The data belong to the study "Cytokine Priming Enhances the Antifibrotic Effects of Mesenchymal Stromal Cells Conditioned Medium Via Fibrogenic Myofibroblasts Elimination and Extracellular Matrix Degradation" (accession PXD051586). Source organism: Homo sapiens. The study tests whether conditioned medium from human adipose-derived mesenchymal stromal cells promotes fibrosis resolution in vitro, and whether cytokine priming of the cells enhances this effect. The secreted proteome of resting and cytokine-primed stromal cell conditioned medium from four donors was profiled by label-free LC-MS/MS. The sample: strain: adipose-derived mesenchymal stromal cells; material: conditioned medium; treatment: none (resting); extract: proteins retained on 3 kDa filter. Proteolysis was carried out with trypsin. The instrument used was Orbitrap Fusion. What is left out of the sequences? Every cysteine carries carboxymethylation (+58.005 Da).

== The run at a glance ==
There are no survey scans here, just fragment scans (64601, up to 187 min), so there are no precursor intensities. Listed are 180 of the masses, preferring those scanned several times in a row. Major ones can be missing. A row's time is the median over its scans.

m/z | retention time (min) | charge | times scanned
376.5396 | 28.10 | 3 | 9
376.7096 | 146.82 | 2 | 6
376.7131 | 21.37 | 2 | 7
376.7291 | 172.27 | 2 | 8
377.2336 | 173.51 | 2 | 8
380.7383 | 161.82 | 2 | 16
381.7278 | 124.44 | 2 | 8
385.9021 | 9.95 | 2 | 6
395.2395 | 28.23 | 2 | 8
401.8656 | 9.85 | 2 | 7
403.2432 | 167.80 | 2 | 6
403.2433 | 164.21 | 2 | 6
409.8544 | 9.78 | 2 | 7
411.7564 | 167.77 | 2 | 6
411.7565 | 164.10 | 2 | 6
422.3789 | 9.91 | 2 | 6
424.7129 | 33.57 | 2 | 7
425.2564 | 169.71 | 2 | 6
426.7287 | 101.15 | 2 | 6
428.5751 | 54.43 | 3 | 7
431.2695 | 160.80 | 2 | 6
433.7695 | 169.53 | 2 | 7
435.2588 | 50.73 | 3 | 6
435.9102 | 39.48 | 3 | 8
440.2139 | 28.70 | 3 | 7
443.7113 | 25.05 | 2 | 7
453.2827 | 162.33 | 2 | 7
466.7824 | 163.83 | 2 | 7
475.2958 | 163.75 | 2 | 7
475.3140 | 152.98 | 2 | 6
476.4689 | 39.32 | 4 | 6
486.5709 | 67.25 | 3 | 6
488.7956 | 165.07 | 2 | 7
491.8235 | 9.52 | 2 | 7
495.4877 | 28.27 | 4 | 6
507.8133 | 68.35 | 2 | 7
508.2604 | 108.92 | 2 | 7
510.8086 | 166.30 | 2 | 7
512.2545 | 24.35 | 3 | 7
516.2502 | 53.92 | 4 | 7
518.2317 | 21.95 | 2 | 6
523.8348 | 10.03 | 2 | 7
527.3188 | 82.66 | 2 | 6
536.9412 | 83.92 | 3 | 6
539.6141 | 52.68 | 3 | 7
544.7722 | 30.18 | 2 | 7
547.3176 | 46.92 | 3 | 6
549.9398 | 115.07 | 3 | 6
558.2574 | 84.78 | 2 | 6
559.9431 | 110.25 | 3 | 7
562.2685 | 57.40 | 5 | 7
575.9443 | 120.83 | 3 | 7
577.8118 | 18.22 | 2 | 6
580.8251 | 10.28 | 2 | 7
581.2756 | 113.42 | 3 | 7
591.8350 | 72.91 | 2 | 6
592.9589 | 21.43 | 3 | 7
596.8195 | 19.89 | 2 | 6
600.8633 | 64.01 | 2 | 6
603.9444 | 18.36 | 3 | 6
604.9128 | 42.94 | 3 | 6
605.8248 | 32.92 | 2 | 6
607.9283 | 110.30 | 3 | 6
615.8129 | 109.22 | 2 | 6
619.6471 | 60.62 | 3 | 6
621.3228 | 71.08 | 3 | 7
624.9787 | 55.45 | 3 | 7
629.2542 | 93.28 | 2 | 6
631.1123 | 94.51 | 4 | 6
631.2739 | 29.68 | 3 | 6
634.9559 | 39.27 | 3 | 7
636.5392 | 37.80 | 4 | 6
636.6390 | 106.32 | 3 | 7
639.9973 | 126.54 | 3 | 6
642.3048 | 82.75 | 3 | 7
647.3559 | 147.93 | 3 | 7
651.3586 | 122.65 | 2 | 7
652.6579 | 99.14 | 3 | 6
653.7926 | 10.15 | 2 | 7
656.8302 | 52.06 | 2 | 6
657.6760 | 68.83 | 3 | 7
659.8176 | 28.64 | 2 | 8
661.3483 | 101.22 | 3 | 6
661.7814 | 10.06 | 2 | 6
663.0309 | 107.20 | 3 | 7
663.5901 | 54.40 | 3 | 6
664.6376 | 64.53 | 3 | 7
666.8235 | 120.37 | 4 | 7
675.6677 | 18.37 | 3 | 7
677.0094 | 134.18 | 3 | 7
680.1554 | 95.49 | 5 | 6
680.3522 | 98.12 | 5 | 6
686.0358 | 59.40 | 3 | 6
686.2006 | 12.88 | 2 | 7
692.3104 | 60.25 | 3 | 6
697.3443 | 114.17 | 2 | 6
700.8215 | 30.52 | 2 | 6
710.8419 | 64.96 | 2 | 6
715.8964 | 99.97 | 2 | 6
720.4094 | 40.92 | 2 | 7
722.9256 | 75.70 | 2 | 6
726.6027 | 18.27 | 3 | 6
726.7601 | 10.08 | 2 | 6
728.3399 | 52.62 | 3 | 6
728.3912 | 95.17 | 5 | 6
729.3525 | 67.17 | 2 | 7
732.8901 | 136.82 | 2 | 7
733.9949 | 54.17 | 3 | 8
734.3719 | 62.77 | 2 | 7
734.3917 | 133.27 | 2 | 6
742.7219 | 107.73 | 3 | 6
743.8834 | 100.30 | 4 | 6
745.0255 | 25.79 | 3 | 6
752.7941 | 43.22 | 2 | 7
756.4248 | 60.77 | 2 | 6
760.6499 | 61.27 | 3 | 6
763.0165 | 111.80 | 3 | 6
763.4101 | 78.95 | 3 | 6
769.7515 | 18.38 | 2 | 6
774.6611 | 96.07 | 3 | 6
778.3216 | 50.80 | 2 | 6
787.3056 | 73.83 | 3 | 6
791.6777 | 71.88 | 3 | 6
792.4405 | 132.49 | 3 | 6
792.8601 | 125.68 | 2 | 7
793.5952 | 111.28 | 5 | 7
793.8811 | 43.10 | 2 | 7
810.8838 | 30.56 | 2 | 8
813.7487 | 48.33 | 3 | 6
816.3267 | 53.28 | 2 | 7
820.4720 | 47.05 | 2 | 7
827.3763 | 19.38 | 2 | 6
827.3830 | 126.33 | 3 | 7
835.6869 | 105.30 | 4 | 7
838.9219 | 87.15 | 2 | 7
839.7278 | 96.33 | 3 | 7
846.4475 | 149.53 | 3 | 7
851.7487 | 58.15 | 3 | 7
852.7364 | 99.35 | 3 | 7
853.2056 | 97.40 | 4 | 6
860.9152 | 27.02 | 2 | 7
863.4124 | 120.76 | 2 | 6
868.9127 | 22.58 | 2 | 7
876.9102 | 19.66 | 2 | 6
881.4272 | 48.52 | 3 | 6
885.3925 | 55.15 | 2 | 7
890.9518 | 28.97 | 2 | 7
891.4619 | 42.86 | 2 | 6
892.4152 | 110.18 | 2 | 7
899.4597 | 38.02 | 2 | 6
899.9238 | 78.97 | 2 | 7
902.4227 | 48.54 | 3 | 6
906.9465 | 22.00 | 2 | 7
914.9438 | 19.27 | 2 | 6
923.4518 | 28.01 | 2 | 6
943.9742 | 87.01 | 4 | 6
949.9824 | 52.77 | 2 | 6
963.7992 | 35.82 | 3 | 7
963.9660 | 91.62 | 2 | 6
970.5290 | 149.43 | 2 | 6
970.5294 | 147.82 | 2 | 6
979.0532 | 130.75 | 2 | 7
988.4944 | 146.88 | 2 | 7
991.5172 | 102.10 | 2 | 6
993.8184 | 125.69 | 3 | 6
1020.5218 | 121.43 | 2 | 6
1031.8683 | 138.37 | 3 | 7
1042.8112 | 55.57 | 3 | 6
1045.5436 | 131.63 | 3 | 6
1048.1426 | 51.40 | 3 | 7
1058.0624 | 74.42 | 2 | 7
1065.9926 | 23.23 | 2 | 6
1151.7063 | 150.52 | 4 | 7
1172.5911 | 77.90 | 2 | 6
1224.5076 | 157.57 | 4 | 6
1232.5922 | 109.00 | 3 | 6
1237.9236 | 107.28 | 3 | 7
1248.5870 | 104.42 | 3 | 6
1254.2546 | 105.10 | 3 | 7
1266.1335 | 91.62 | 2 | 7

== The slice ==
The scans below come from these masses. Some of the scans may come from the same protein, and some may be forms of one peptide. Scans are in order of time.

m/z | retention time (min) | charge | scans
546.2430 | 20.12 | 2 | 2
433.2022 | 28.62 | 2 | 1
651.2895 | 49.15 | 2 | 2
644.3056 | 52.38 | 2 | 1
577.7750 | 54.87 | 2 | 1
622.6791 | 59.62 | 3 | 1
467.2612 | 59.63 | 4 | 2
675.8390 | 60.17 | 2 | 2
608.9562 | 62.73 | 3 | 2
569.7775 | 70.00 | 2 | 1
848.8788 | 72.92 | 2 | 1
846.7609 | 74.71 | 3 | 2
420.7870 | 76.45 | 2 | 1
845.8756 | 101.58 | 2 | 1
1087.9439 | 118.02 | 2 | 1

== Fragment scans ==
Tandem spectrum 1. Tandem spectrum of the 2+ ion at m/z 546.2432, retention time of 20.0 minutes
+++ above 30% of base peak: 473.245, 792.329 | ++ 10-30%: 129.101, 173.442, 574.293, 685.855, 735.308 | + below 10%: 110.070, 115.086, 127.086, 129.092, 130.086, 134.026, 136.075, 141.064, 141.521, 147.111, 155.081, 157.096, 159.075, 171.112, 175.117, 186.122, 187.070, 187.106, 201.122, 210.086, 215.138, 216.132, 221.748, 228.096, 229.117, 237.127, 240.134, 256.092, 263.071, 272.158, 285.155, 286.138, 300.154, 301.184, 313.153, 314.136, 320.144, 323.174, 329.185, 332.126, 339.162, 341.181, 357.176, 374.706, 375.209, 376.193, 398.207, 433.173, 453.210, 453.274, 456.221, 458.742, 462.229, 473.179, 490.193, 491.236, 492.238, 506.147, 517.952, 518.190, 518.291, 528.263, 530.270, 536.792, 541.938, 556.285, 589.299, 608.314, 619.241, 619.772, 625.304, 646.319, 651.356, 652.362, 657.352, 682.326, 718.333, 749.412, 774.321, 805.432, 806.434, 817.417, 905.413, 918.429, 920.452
Shortlist:
1. ADIGCTPGSGR: 99%
Labelled peaks: 175.12 is y1; 376.19 is y4; 473.25 is y5; 237.13 is y5²⁺; 574.29 is y6; 735.31 is y7; 792.33 is y8; 905.41 is y9; 453.21 is y9²⁺; 187.07 is b2; 300.15 is b3; 357.18 is b4; 518.19 is b5; 619.24 is b6; 456.22 is y5-NH3; 556.29 is y6-H2O; 774.32 is y8-H2O; 339.16 is b4-H2O; 159.08 is a2; 272.16 is a3; 490.19 is a5; 127.09 is PG-CO internal; 155.08 is PG internal; 171.11 is IG internal; 201.12 is DI-CO internal; 229.12 is DI internal; 263.07 is CT internal; 286.14 is DIG internal; 332.13 is IGC internal; 433.17 is IGCT internal

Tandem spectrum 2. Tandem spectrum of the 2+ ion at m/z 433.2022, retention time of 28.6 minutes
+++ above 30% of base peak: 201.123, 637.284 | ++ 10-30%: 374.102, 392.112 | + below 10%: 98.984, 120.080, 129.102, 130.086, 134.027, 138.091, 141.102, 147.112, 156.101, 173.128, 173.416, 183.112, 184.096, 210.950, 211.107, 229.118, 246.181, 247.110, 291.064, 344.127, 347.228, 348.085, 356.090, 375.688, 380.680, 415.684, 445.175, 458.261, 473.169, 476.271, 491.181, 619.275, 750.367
Shortlist:
1. DLCETVK: 99%
Labelled peaks: 147.11 is y1; 246.18 is y2; 347.23 is y3; 476.27 is y4; 637.28 is y5; 750.37 is y6; 375.69 is y6²⁺; 229.12 is b2; 129.10 is y1-H2O; 130.09 is y1-NH3; 458.26 is y4-H2O; 619.28 is y5-H2O; 211.11 is b2-H2O; 201.12 is a2; 291.06 is CE internal; 374.10 is CET-H2O internal; 392.11 is CET internal; 491.18 is CETV internal

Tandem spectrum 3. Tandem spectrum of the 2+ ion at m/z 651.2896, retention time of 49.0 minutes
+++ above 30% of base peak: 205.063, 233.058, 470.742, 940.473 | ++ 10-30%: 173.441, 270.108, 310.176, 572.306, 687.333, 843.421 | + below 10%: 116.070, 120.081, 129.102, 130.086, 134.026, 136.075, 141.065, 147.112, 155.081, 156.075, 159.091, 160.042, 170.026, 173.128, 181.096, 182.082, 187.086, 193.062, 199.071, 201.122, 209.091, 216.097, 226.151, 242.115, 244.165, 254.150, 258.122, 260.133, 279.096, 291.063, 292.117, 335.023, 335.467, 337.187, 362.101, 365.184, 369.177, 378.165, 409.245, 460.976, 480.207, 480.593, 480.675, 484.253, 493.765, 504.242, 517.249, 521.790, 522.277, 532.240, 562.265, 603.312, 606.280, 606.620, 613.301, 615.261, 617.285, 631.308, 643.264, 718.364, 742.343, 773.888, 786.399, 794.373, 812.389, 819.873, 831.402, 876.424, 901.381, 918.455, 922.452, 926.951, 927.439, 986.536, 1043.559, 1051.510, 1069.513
Shortlist:
1. ACEPGVDYVYK: 99%
Labelled peaks: 147.11 is y1; 310.18 is y2; 409.25 is y3; 572.31 is y4; 687.33 is y5; 786.40 is y6; 843.42 is y7; 940.47 is y8; 470.74 is y8²⁺; 1069.51 is y9; 233.06 is b2; 362.10 is b3; 129.10 is y1-H2O; 130.09 is y1-NH3; 1051.51 is y9-H2O; 205.06 is a2; 155.08 is PG internal; 254.15 is PGV internal; 279.10 is DY internal; 291.06 is CE internal; 369.18 is PGVD internal; 378.17 is VDY internal; 532.24 is PGVDY internal; 631.31 is PGVDYV internal; 136.08 is imm(Y)

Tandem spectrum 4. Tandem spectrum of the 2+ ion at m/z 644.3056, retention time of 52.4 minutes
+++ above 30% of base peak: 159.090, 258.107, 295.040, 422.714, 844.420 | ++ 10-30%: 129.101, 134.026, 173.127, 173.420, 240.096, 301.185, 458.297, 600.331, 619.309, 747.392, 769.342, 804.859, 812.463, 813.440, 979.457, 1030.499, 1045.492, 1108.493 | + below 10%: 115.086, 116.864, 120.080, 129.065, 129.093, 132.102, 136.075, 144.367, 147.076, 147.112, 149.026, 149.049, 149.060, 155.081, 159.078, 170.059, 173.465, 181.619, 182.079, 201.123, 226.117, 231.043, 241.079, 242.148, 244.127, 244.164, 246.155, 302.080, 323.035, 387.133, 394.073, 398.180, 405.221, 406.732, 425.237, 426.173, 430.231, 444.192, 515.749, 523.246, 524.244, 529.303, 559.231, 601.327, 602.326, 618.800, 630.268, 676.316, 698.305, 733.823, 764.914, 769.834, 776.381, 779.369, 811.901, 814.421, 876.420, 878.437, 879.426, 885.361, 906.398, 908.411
Shortlist:
1. EQWPQCPTIK: 95%
Labelled peaks: 147.11 is y1; 458.30 is y4; 619.31 is y5; 844.42 is y7; 422.71 is y7²⁺; 1030.50 is y8; 515.75 is y8²⁺; 258.11 is b2; 444.19 is b3; 129.10 is y1-H2O; 240.10 is b2-H2O; 241.08 is b2-NH3; 426.17 is b3-H2O; 387.13 is PQC internal; 159.09 is imm(W)
Likely interfering peptide: CCAADDKEACFAVEGPK [z=3] - 244.16 is y2; 301.19 is y3; 323.04 is b2; 394.07 is b3; 430.23 is y4; 600.33 is y6; 908.41 is y8; 979.46 is y9; 1108.49 is y10

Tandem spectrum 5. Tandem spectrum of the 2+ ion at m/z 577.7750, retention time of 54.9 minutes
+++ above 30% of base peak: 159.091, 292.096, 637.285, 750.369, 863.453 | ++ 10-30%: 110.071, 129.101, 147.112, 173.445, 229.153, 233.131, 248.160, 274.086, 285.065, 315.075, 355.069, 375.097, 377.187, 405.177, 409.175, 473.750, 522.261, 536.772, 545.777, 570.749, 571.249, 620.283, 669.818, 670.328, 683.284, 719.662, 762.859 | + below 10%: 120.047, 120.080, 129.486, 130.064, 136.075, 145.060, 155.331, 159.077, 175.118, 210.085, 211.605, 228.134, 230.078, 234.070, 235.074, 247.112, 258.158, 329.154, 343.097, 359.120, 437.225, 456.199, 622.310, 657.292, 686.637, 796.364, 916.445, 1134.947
Shortlist:
1. GSM(ox)ILDICTK: 99%
Labelled peaks: 147.11 is y1; 248.16 is y2; 409.18 is y3; 522.26 is y4; 637.29 is y5; 750.37 is y6; 863.45 is y7; 145.06 is b2; 292.10 is b3; 405.18 is b4; 129.10 is y1-H2O; 274.09 is b3-H2O; 377.19 is a4; 545.78 is parent-CH4SO²⁺

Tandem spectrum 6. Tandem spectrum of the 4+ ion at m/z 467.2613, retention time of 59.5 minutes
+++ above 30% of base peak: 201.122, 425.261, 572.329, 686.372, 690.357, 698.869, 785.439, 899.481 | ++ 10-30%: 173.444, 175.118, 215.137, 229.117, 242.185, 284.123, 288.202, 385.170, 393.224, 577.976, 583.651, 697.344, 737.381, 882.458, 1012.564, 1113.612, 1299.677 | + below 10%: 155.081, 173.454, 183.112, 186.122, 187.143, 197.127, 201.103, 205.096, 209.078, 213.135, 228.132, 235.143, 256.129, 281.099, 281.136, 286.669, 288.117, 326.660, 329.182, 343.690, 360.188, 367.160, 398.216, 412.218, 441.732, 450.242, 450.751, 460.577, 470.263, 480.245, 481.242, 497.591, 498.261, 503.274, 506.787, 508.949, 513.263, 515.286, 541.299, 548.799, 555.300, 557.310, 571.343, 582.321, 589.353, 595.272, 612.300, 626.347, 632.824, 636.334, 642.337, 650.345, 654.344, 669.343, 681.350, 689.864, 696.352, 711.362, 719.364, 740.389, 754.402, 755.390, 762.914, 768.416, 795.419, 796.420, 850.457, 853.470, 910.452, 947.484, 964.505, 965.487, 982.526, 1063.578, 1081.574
Shortlist:
1. VELKPGETLNVNFHLR: 99%
Labelled peaks: 175.12 is y1; 288.20 is y2; 425.26 is y3; 213.14 is y3²⁺; 572.33 is y4; 286.67 is y4²⁺; 686.37 is y5; 343.69 is y5²⁺; 785.44 is y6; 393.22 is y6²⁺; 899.48 is y7; 450.24 is y7²⁺; 1012.56 is y8; 506.79 is y8²⁺; 1113.61 is y9; 557.31 is y9²⁺; 1299.68 is y11; 650.35 is y11²⁺; 698.87 is y12²⁺; 762.91 is y13²⁺; 508.95 is y13³⁺; 229.12 is b2; 1081.57 is b10; 541.30 is b10²⁺; 555.30 is y4-NH3; 669.34 is y5-NH3; 768.42 is y6-NH3; 882.46 is y7-NH3; 441.73 is y7-NH3²⁺; 548.80 is y9-NH3²⁺; 689.86 is y12-H2O²⁺; 690.36 is y12-NH3²⁺; 754.40 is y13-NH3²⁺; 1063.58 is b10-H2O; 582.32 is b11-NH3²⁺; 201.12 is a2; 155.08 is PG internal; 187.14 is TL-CO internal; 197.13 is TL-H2O internal; 215.14 is TL internal; 228.13 is LN internal; 242.19 is LK internal; 284.12 is PGE internal; 288.12 is GET internal; 329.18 is TLN internal; 385.17 is PGET internal; 398.22 is FHL internal; 412.22 is KPGE internal; 612.30 is PGETLN internal

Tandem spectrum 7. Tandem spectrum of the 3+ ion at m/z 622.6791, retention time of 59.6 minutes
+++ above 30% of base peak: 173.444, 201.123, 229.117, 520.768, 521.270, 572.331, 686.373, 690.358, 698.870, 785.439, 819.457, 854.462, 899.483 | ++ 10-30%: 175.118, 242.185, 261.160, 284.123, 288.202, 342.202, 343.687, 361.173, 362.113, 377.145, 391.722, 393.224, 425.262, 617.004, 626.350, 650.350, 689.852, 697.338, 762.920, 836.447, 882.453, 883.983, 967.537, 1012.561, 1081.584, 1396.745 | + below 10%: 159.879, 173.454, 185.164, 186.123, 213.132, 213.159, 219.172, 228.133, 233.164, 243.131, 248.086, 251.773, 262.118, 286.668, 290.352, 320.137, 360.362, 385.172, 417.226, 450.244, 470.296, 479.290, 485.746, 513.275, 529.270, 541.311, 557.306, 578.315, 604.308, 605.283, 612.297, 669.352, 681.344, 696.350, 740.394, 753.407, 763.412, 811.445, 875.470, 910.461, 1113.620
Same neutral mass as scan 6, in a different charge state and at about the same time. The peaks in common include that scan's y7, y7²⁺, y8, y9, y9²⁺, y11²⁺, y12²⁺ and y13²⁺.
Shortlist:
1. VELKPGETLNVNFHLR: 99%
Labelled peaks: 175.12 is y1; 288.20 is y2; 425.26 is y3; 213.13 is y3²⁺; 572.33 is y4; 286.67 is y4²⁺; 686.37 is y5; 343.69 is y5²⁺; 785.44 is y6; 393.22 is y6²⁺; 899.48 is y7; 450.24 is y7²⁺; 1012.56 is y8; 1113.62 is y9; 557.31 is y9²⁺; 650.35 is y11²⁺; 1396.75 is y12; 698.87 is y12²⁺; 762.92 is y13²⁺; 819.46 is y14²⁺; 883.98 is y15²⁺; 229.12 is b2; 342.20 is b3; 470.30 is b4; 753.41 is b7; 854.46 is b8; 967.54 is b9; 1081.58 is b10; 669.35 is y5-NH3; 882.45 is y7-NH3; 689.85 is y12-H2O²⁺; 690.36 is y12-NH3²⁺; 875.47 is y15-NH3²⁺; 836.45 is b8-H2O; 201.12 is a2; 617.00 is parent-NH3³⁺; 228.13 is LN internal; 242.19 is LK internal; 243.13 is EL internal; 262.12 is NF internal; 284.12 is PGE internal; 385.17 is PGET internal; 612.30 is PGETLN internal

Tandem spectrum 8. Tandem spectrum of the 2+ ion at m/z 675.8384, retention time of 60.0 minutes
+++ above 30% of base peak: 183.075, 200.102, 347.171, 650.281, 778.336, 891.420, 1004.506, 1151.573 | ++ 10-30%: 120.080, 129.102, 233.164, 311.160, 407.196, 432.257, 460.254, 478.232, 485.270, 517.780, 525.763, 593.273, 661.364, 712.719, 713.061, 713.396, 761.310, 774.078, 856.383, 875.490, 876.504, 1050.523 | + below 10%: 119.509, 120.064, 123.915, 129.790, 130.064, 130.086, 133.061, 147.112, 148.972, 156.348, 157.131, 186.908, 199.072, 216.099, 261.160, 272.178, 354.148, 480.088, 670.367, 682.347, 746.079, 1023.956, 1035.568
Shortlist:
1. AQFILQGDACVK: 99%
Labelled peaks: 147.11 is y1; 407.20 is y3; 478.23 is y4; 650.28 is y6; 778.34 is y7; 891.42 is y8; 1004.51 is y9; 1151.57 is y10; 200.10 is b2; 347.17 is b3; 460.25 is b4; 129.10 is y1-H2O; 130.09 is y1-NH3; 761.31 is y7-NH3; 183.08 is b2-NH3; 432.26 is a4; 233.16 is FI-CO internal; 261.16 is FI internal; 120.08 is imm(F)

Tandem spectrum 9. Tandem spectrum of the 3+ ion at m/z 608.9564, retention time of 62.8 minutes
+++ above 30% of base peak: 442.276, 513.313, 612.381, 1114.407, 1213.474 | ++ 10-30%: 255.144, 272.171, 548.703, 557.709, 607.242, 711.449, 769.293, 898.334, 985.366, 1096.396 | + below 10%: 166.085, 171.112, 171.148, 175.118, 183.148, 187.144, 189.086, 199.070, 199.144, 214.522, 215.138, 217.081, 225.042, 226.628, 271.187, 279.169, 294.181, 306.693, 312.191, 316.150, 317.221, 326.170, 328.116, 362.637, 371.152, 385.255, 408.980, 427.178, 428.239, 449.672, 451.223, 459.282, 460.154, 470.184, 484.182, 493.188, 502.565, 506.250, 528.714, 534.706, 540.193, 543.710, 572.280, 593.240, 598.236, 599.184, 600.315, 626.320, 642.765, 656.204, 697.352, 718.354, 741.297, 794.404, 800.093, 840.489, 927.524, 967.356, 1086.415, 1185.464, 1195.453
Shortlist:
1. GQDHCGIESEVVAGIPR: 99%
Labelled peaks: 175.12 is y1; 272.17 is y2; 385.26 is y3; 442.28 is y4; 513.31 is y5; 612.38 is y6; 306.69 is y6²⁺; 711.45 is y7; 840.49 is y8; 927.52 is y9; 599.18 is b5; 656.20 is b6; 769.29 is b7; 898.33 is b8; 449.67 is b8²⁺; 985.37 is b9; 493.19 is b9²⁺; 1114.41 is b10; 557.71 is b10²⁺; 1213.47 is b11; 607.24 is b11²⁺; 255.14 is y2-NH3; 967.36 is b9-H2O; 484.18 is b9-H2O²⁺; 1096.40 is b10-H2O; 548.70 is b10-H2O²⁺; 598.24 is b11-H2O²⁺; 741.30 is a7; 1086.42 is a10; 171.11 is GI internal; 171.15 is VV-CO internal; 189.09 is ES-CO internal; 199.07 is ES-H2O internal; 199.14 is VV internal; 217.08 is ES internal; 316.15 is SEV internal

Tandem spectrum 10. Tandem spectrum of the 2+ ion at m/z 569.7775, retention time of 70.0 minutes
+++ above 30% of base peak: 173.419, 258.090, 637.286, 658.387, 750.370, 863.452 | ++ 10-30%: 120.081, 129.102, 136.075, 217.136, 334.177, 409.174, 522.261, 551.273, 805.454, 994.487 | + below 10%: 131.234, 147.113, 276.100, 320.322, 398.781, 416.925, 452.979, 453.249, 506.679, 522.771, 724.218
Relative to scan 5, the neutral mass is about 15.99 Da lighter. Recurring here: scan 5's y1, y3, y4, y5, y6 and y7. Shifted by that mass: that scan's b3 to 276.10.
Shortlist:
1. GSMILDICTK: 99%
Labelled peaks: 147.11 is y1; 409.17 is y3; 522.26 is y4; 637.29 is y5; 750.37 is y6; 863.45 is y7; 994.49 is y8; 276.10 is b3; 129.10 is y1-H2O; 258.09 is b3-H2O

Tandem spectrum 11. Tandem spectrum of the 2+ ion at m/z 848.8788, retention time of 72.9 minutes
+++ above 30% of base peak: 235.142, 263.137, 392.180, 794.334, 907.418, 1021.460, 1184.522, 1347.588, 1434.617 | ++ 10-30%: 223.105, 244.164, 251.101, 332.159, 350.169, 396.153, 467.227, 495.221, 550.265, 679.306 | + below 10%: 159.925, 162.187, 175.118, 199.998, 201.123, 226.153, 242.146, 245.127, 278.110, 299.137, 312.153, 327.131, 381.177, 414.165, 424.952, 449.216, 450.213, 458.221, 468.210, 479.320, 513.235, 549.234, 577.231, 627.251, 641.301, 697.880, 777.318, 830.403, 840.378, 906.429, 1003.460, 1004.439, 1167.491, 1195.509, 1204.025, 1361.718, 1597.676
Shortlist:
1. VYSYYNLDETCIR: 99%
Labelled peaks: 175.12 is y1; 449.22 is y3; 550.27 is y4; 679.31 is y5; 794.33 is y6; 907.42 is y7; 1021.46 is y8; 1184.52 is y9; 1347.59 is y10; 1434.62 is y11; 1597.68 is y12; 263.14 is b2; 350.17 is b3; 513.24 is b4; 1003.46 is y8-H2O; 1004.44 is y8-NH3; 1167.49 is y9-NH3; 245.13 is b2-H2O; 332.16 is b3-H2O; 495.22 is b4-H2O; 235.14 is a2; 223.11 is YS-CO internal; 251.10 is YS internal; 299.14 is YY-CO internal; 327.13 is YY internal; 396.15 is YSY-H2O internal; 414.17 is YSY internal; 577.23 is YSYY internal

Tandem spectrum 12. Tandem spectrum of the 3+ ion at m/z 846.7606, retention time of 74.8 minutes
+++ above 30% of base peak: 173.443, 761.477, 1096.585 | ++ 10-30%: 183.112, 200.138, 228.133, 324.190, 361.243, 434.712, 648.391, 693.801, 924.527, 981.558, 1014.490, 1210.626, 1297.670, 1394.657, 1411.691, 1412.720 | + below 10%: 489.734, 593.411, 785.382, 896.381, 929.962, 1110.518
Shortlist:
1. QVLSNENTQLNSNN(deam)GYLSTVTIK: 90%
2. QVLSNENTQLNSN(deam)NGYLSTVTIK: 10%
The fragments leave the site open.
Labelled peaks, assuming the first: 361.24 is y3; 648.39 is y6; 761.48 is y7; 924.53 is y8; 981.56 is y9; 1096.59 is y10; 1210.63 is y11; 1297.67 is y12; 1411.69 is y13; 228.13 is b2; 785.38 is b7; 1014.49 is b9; 1394.66 is y13-NH3; 324.19 is b3-NH3; 200.14 is a2

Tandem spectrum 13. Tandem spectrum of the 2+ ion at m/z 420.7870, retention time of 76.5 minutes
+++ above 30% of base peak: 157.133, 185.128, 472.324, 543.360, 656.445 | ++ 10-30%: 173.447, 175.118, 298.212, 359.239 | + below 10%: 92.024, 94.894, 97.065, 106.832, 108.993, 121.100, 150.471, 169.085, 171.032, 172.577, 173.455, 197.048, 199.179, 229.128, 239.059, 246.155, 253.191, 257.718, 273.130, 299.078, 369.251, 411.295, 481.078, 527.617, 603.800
Shortlist:
1. ALLALLAR: 99%
Labelled peaks: 175.12 is y1; 246.16 is y2; 359.24 is y3; 472.32 is y4; 543.36 is y5; 656.45 is y6; 185.13 is b2; 298.21 is b3; 369.25 is b4; 229.13 is y2-NH3; 157.13 is a2; 411.30 is LLAL internal

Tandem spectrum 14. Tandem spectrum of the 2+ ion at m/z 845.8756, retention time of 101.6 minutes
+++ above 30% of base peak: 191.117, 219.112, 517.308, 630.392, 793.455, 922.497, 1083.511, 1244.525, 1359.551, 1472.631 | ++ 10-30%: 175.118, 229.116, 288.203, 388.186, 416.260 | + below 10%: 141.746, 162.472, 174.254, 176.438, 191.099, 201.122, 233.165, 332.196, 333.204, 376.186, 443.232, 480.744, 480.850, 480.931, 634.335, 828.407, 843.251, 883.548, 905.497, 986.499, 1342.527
Shortlist:
1. AFLDCCEYITQLR: 99%
Labelled peaks: 175.12 is y1; 288.20 is y2; 416.26 is y3; 517.31 is y4; 630.39 is y5; 793.46 is y6; 922.50 is y7; 1083.51 is y8; 1244.53 is y9; 1359.55 is y10; 1472.63 is y11; 219.11 is b2; 332.20 is b3; 1342.53 is y10-NH3; 191.12 is a2; 201.12 is LD-CO internal; 229.12 is LD internal; 376.19 is FLD internal

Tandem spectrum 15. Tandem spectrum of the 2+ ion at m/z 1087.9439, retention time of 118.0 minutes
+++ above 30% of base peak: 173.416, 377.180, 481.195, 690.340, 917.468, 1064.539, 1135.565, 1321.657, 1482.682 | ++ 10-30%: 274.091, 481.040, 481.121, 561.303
Shortlist:
1. DQGSCGSCWAFGAVEAISDR: 90%
Labelled peaks: 377.18 is y3; 561.30 is y5; 690.34 is y6; 917.47 is y9; 1064.54 is y10; 1135.57 is y11; 1321.66 is y12; 1482.68 is y13

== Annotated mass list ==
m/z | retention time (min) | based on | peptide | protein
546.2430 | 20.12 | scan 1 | ADIGCTPGSGR | C3 of Bos taurus, a contaminant
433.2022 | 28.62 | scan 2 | DLCETVK | C3 of Bos taurus, a contaminant
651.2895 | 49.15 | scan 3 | ACEPGVDYVYK | C3 of Bos taurus, a contaminant
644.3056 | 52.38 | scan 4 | EQWPQCPTIK | CTSB
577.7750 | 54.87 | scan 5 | GSM(ox)ILDICTK | C3 of Bos taurus, a contaminant
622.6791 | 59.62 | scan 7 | VELKPGETLNVNFHLR | C3 of Bos taurus, a contaminant
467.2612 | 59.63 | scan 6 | VELKPGETLNVNFHLR | C3 of Bos taurus, a contaminant
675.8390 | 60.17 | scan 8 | AQFILQGDACVK | C3 of Bos taurus, a contaminant
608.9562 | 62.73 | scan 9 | GQDHCGIESEVVAGIPR | CTSB
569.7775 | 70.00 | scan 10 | GSMILDICTK | C3 of Bos taurus, a contaminant
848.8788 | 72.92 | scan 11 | VYSYYNLDETCIR | C3 of Bos taurus, a contaminant
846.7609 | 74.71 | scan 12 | QVLSNENTQLNSNN(deam)GYLSTVTIK (site uncertain) | C3 of Bos taurus, a contaminant
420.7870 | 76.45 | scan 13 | ALLALLAR | C3 of Bos taurus, a contaminant
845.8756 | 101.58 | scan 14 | AFLDCCEYITQLR | C3 of Bos taurus, a contaminant
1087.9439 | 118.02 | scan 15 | DQGSCGSCWAFGAVEAISDR | CTSB

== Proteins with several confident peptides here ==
- Scans 1, 2, 3, 5, 6, 7, 8, 10, 11, 12, 13 and 14: 10 peptides of Complement C3 (C3, Q2UVX4, Bos taurus), a common contaminant. These scans cover residues 67-89, 461-476, 621-631, 709-733, 1098-1104, 1235-1242, 1381-1390, 1477-1489 and 1534-1544 of its 1661 residues.
- Scans 4, 9 and 15: 3 peptides of Cathepsin B (CTSB, P07858). These scans cover residues 88-97, 101-120 and 315-331 of its 339 residues.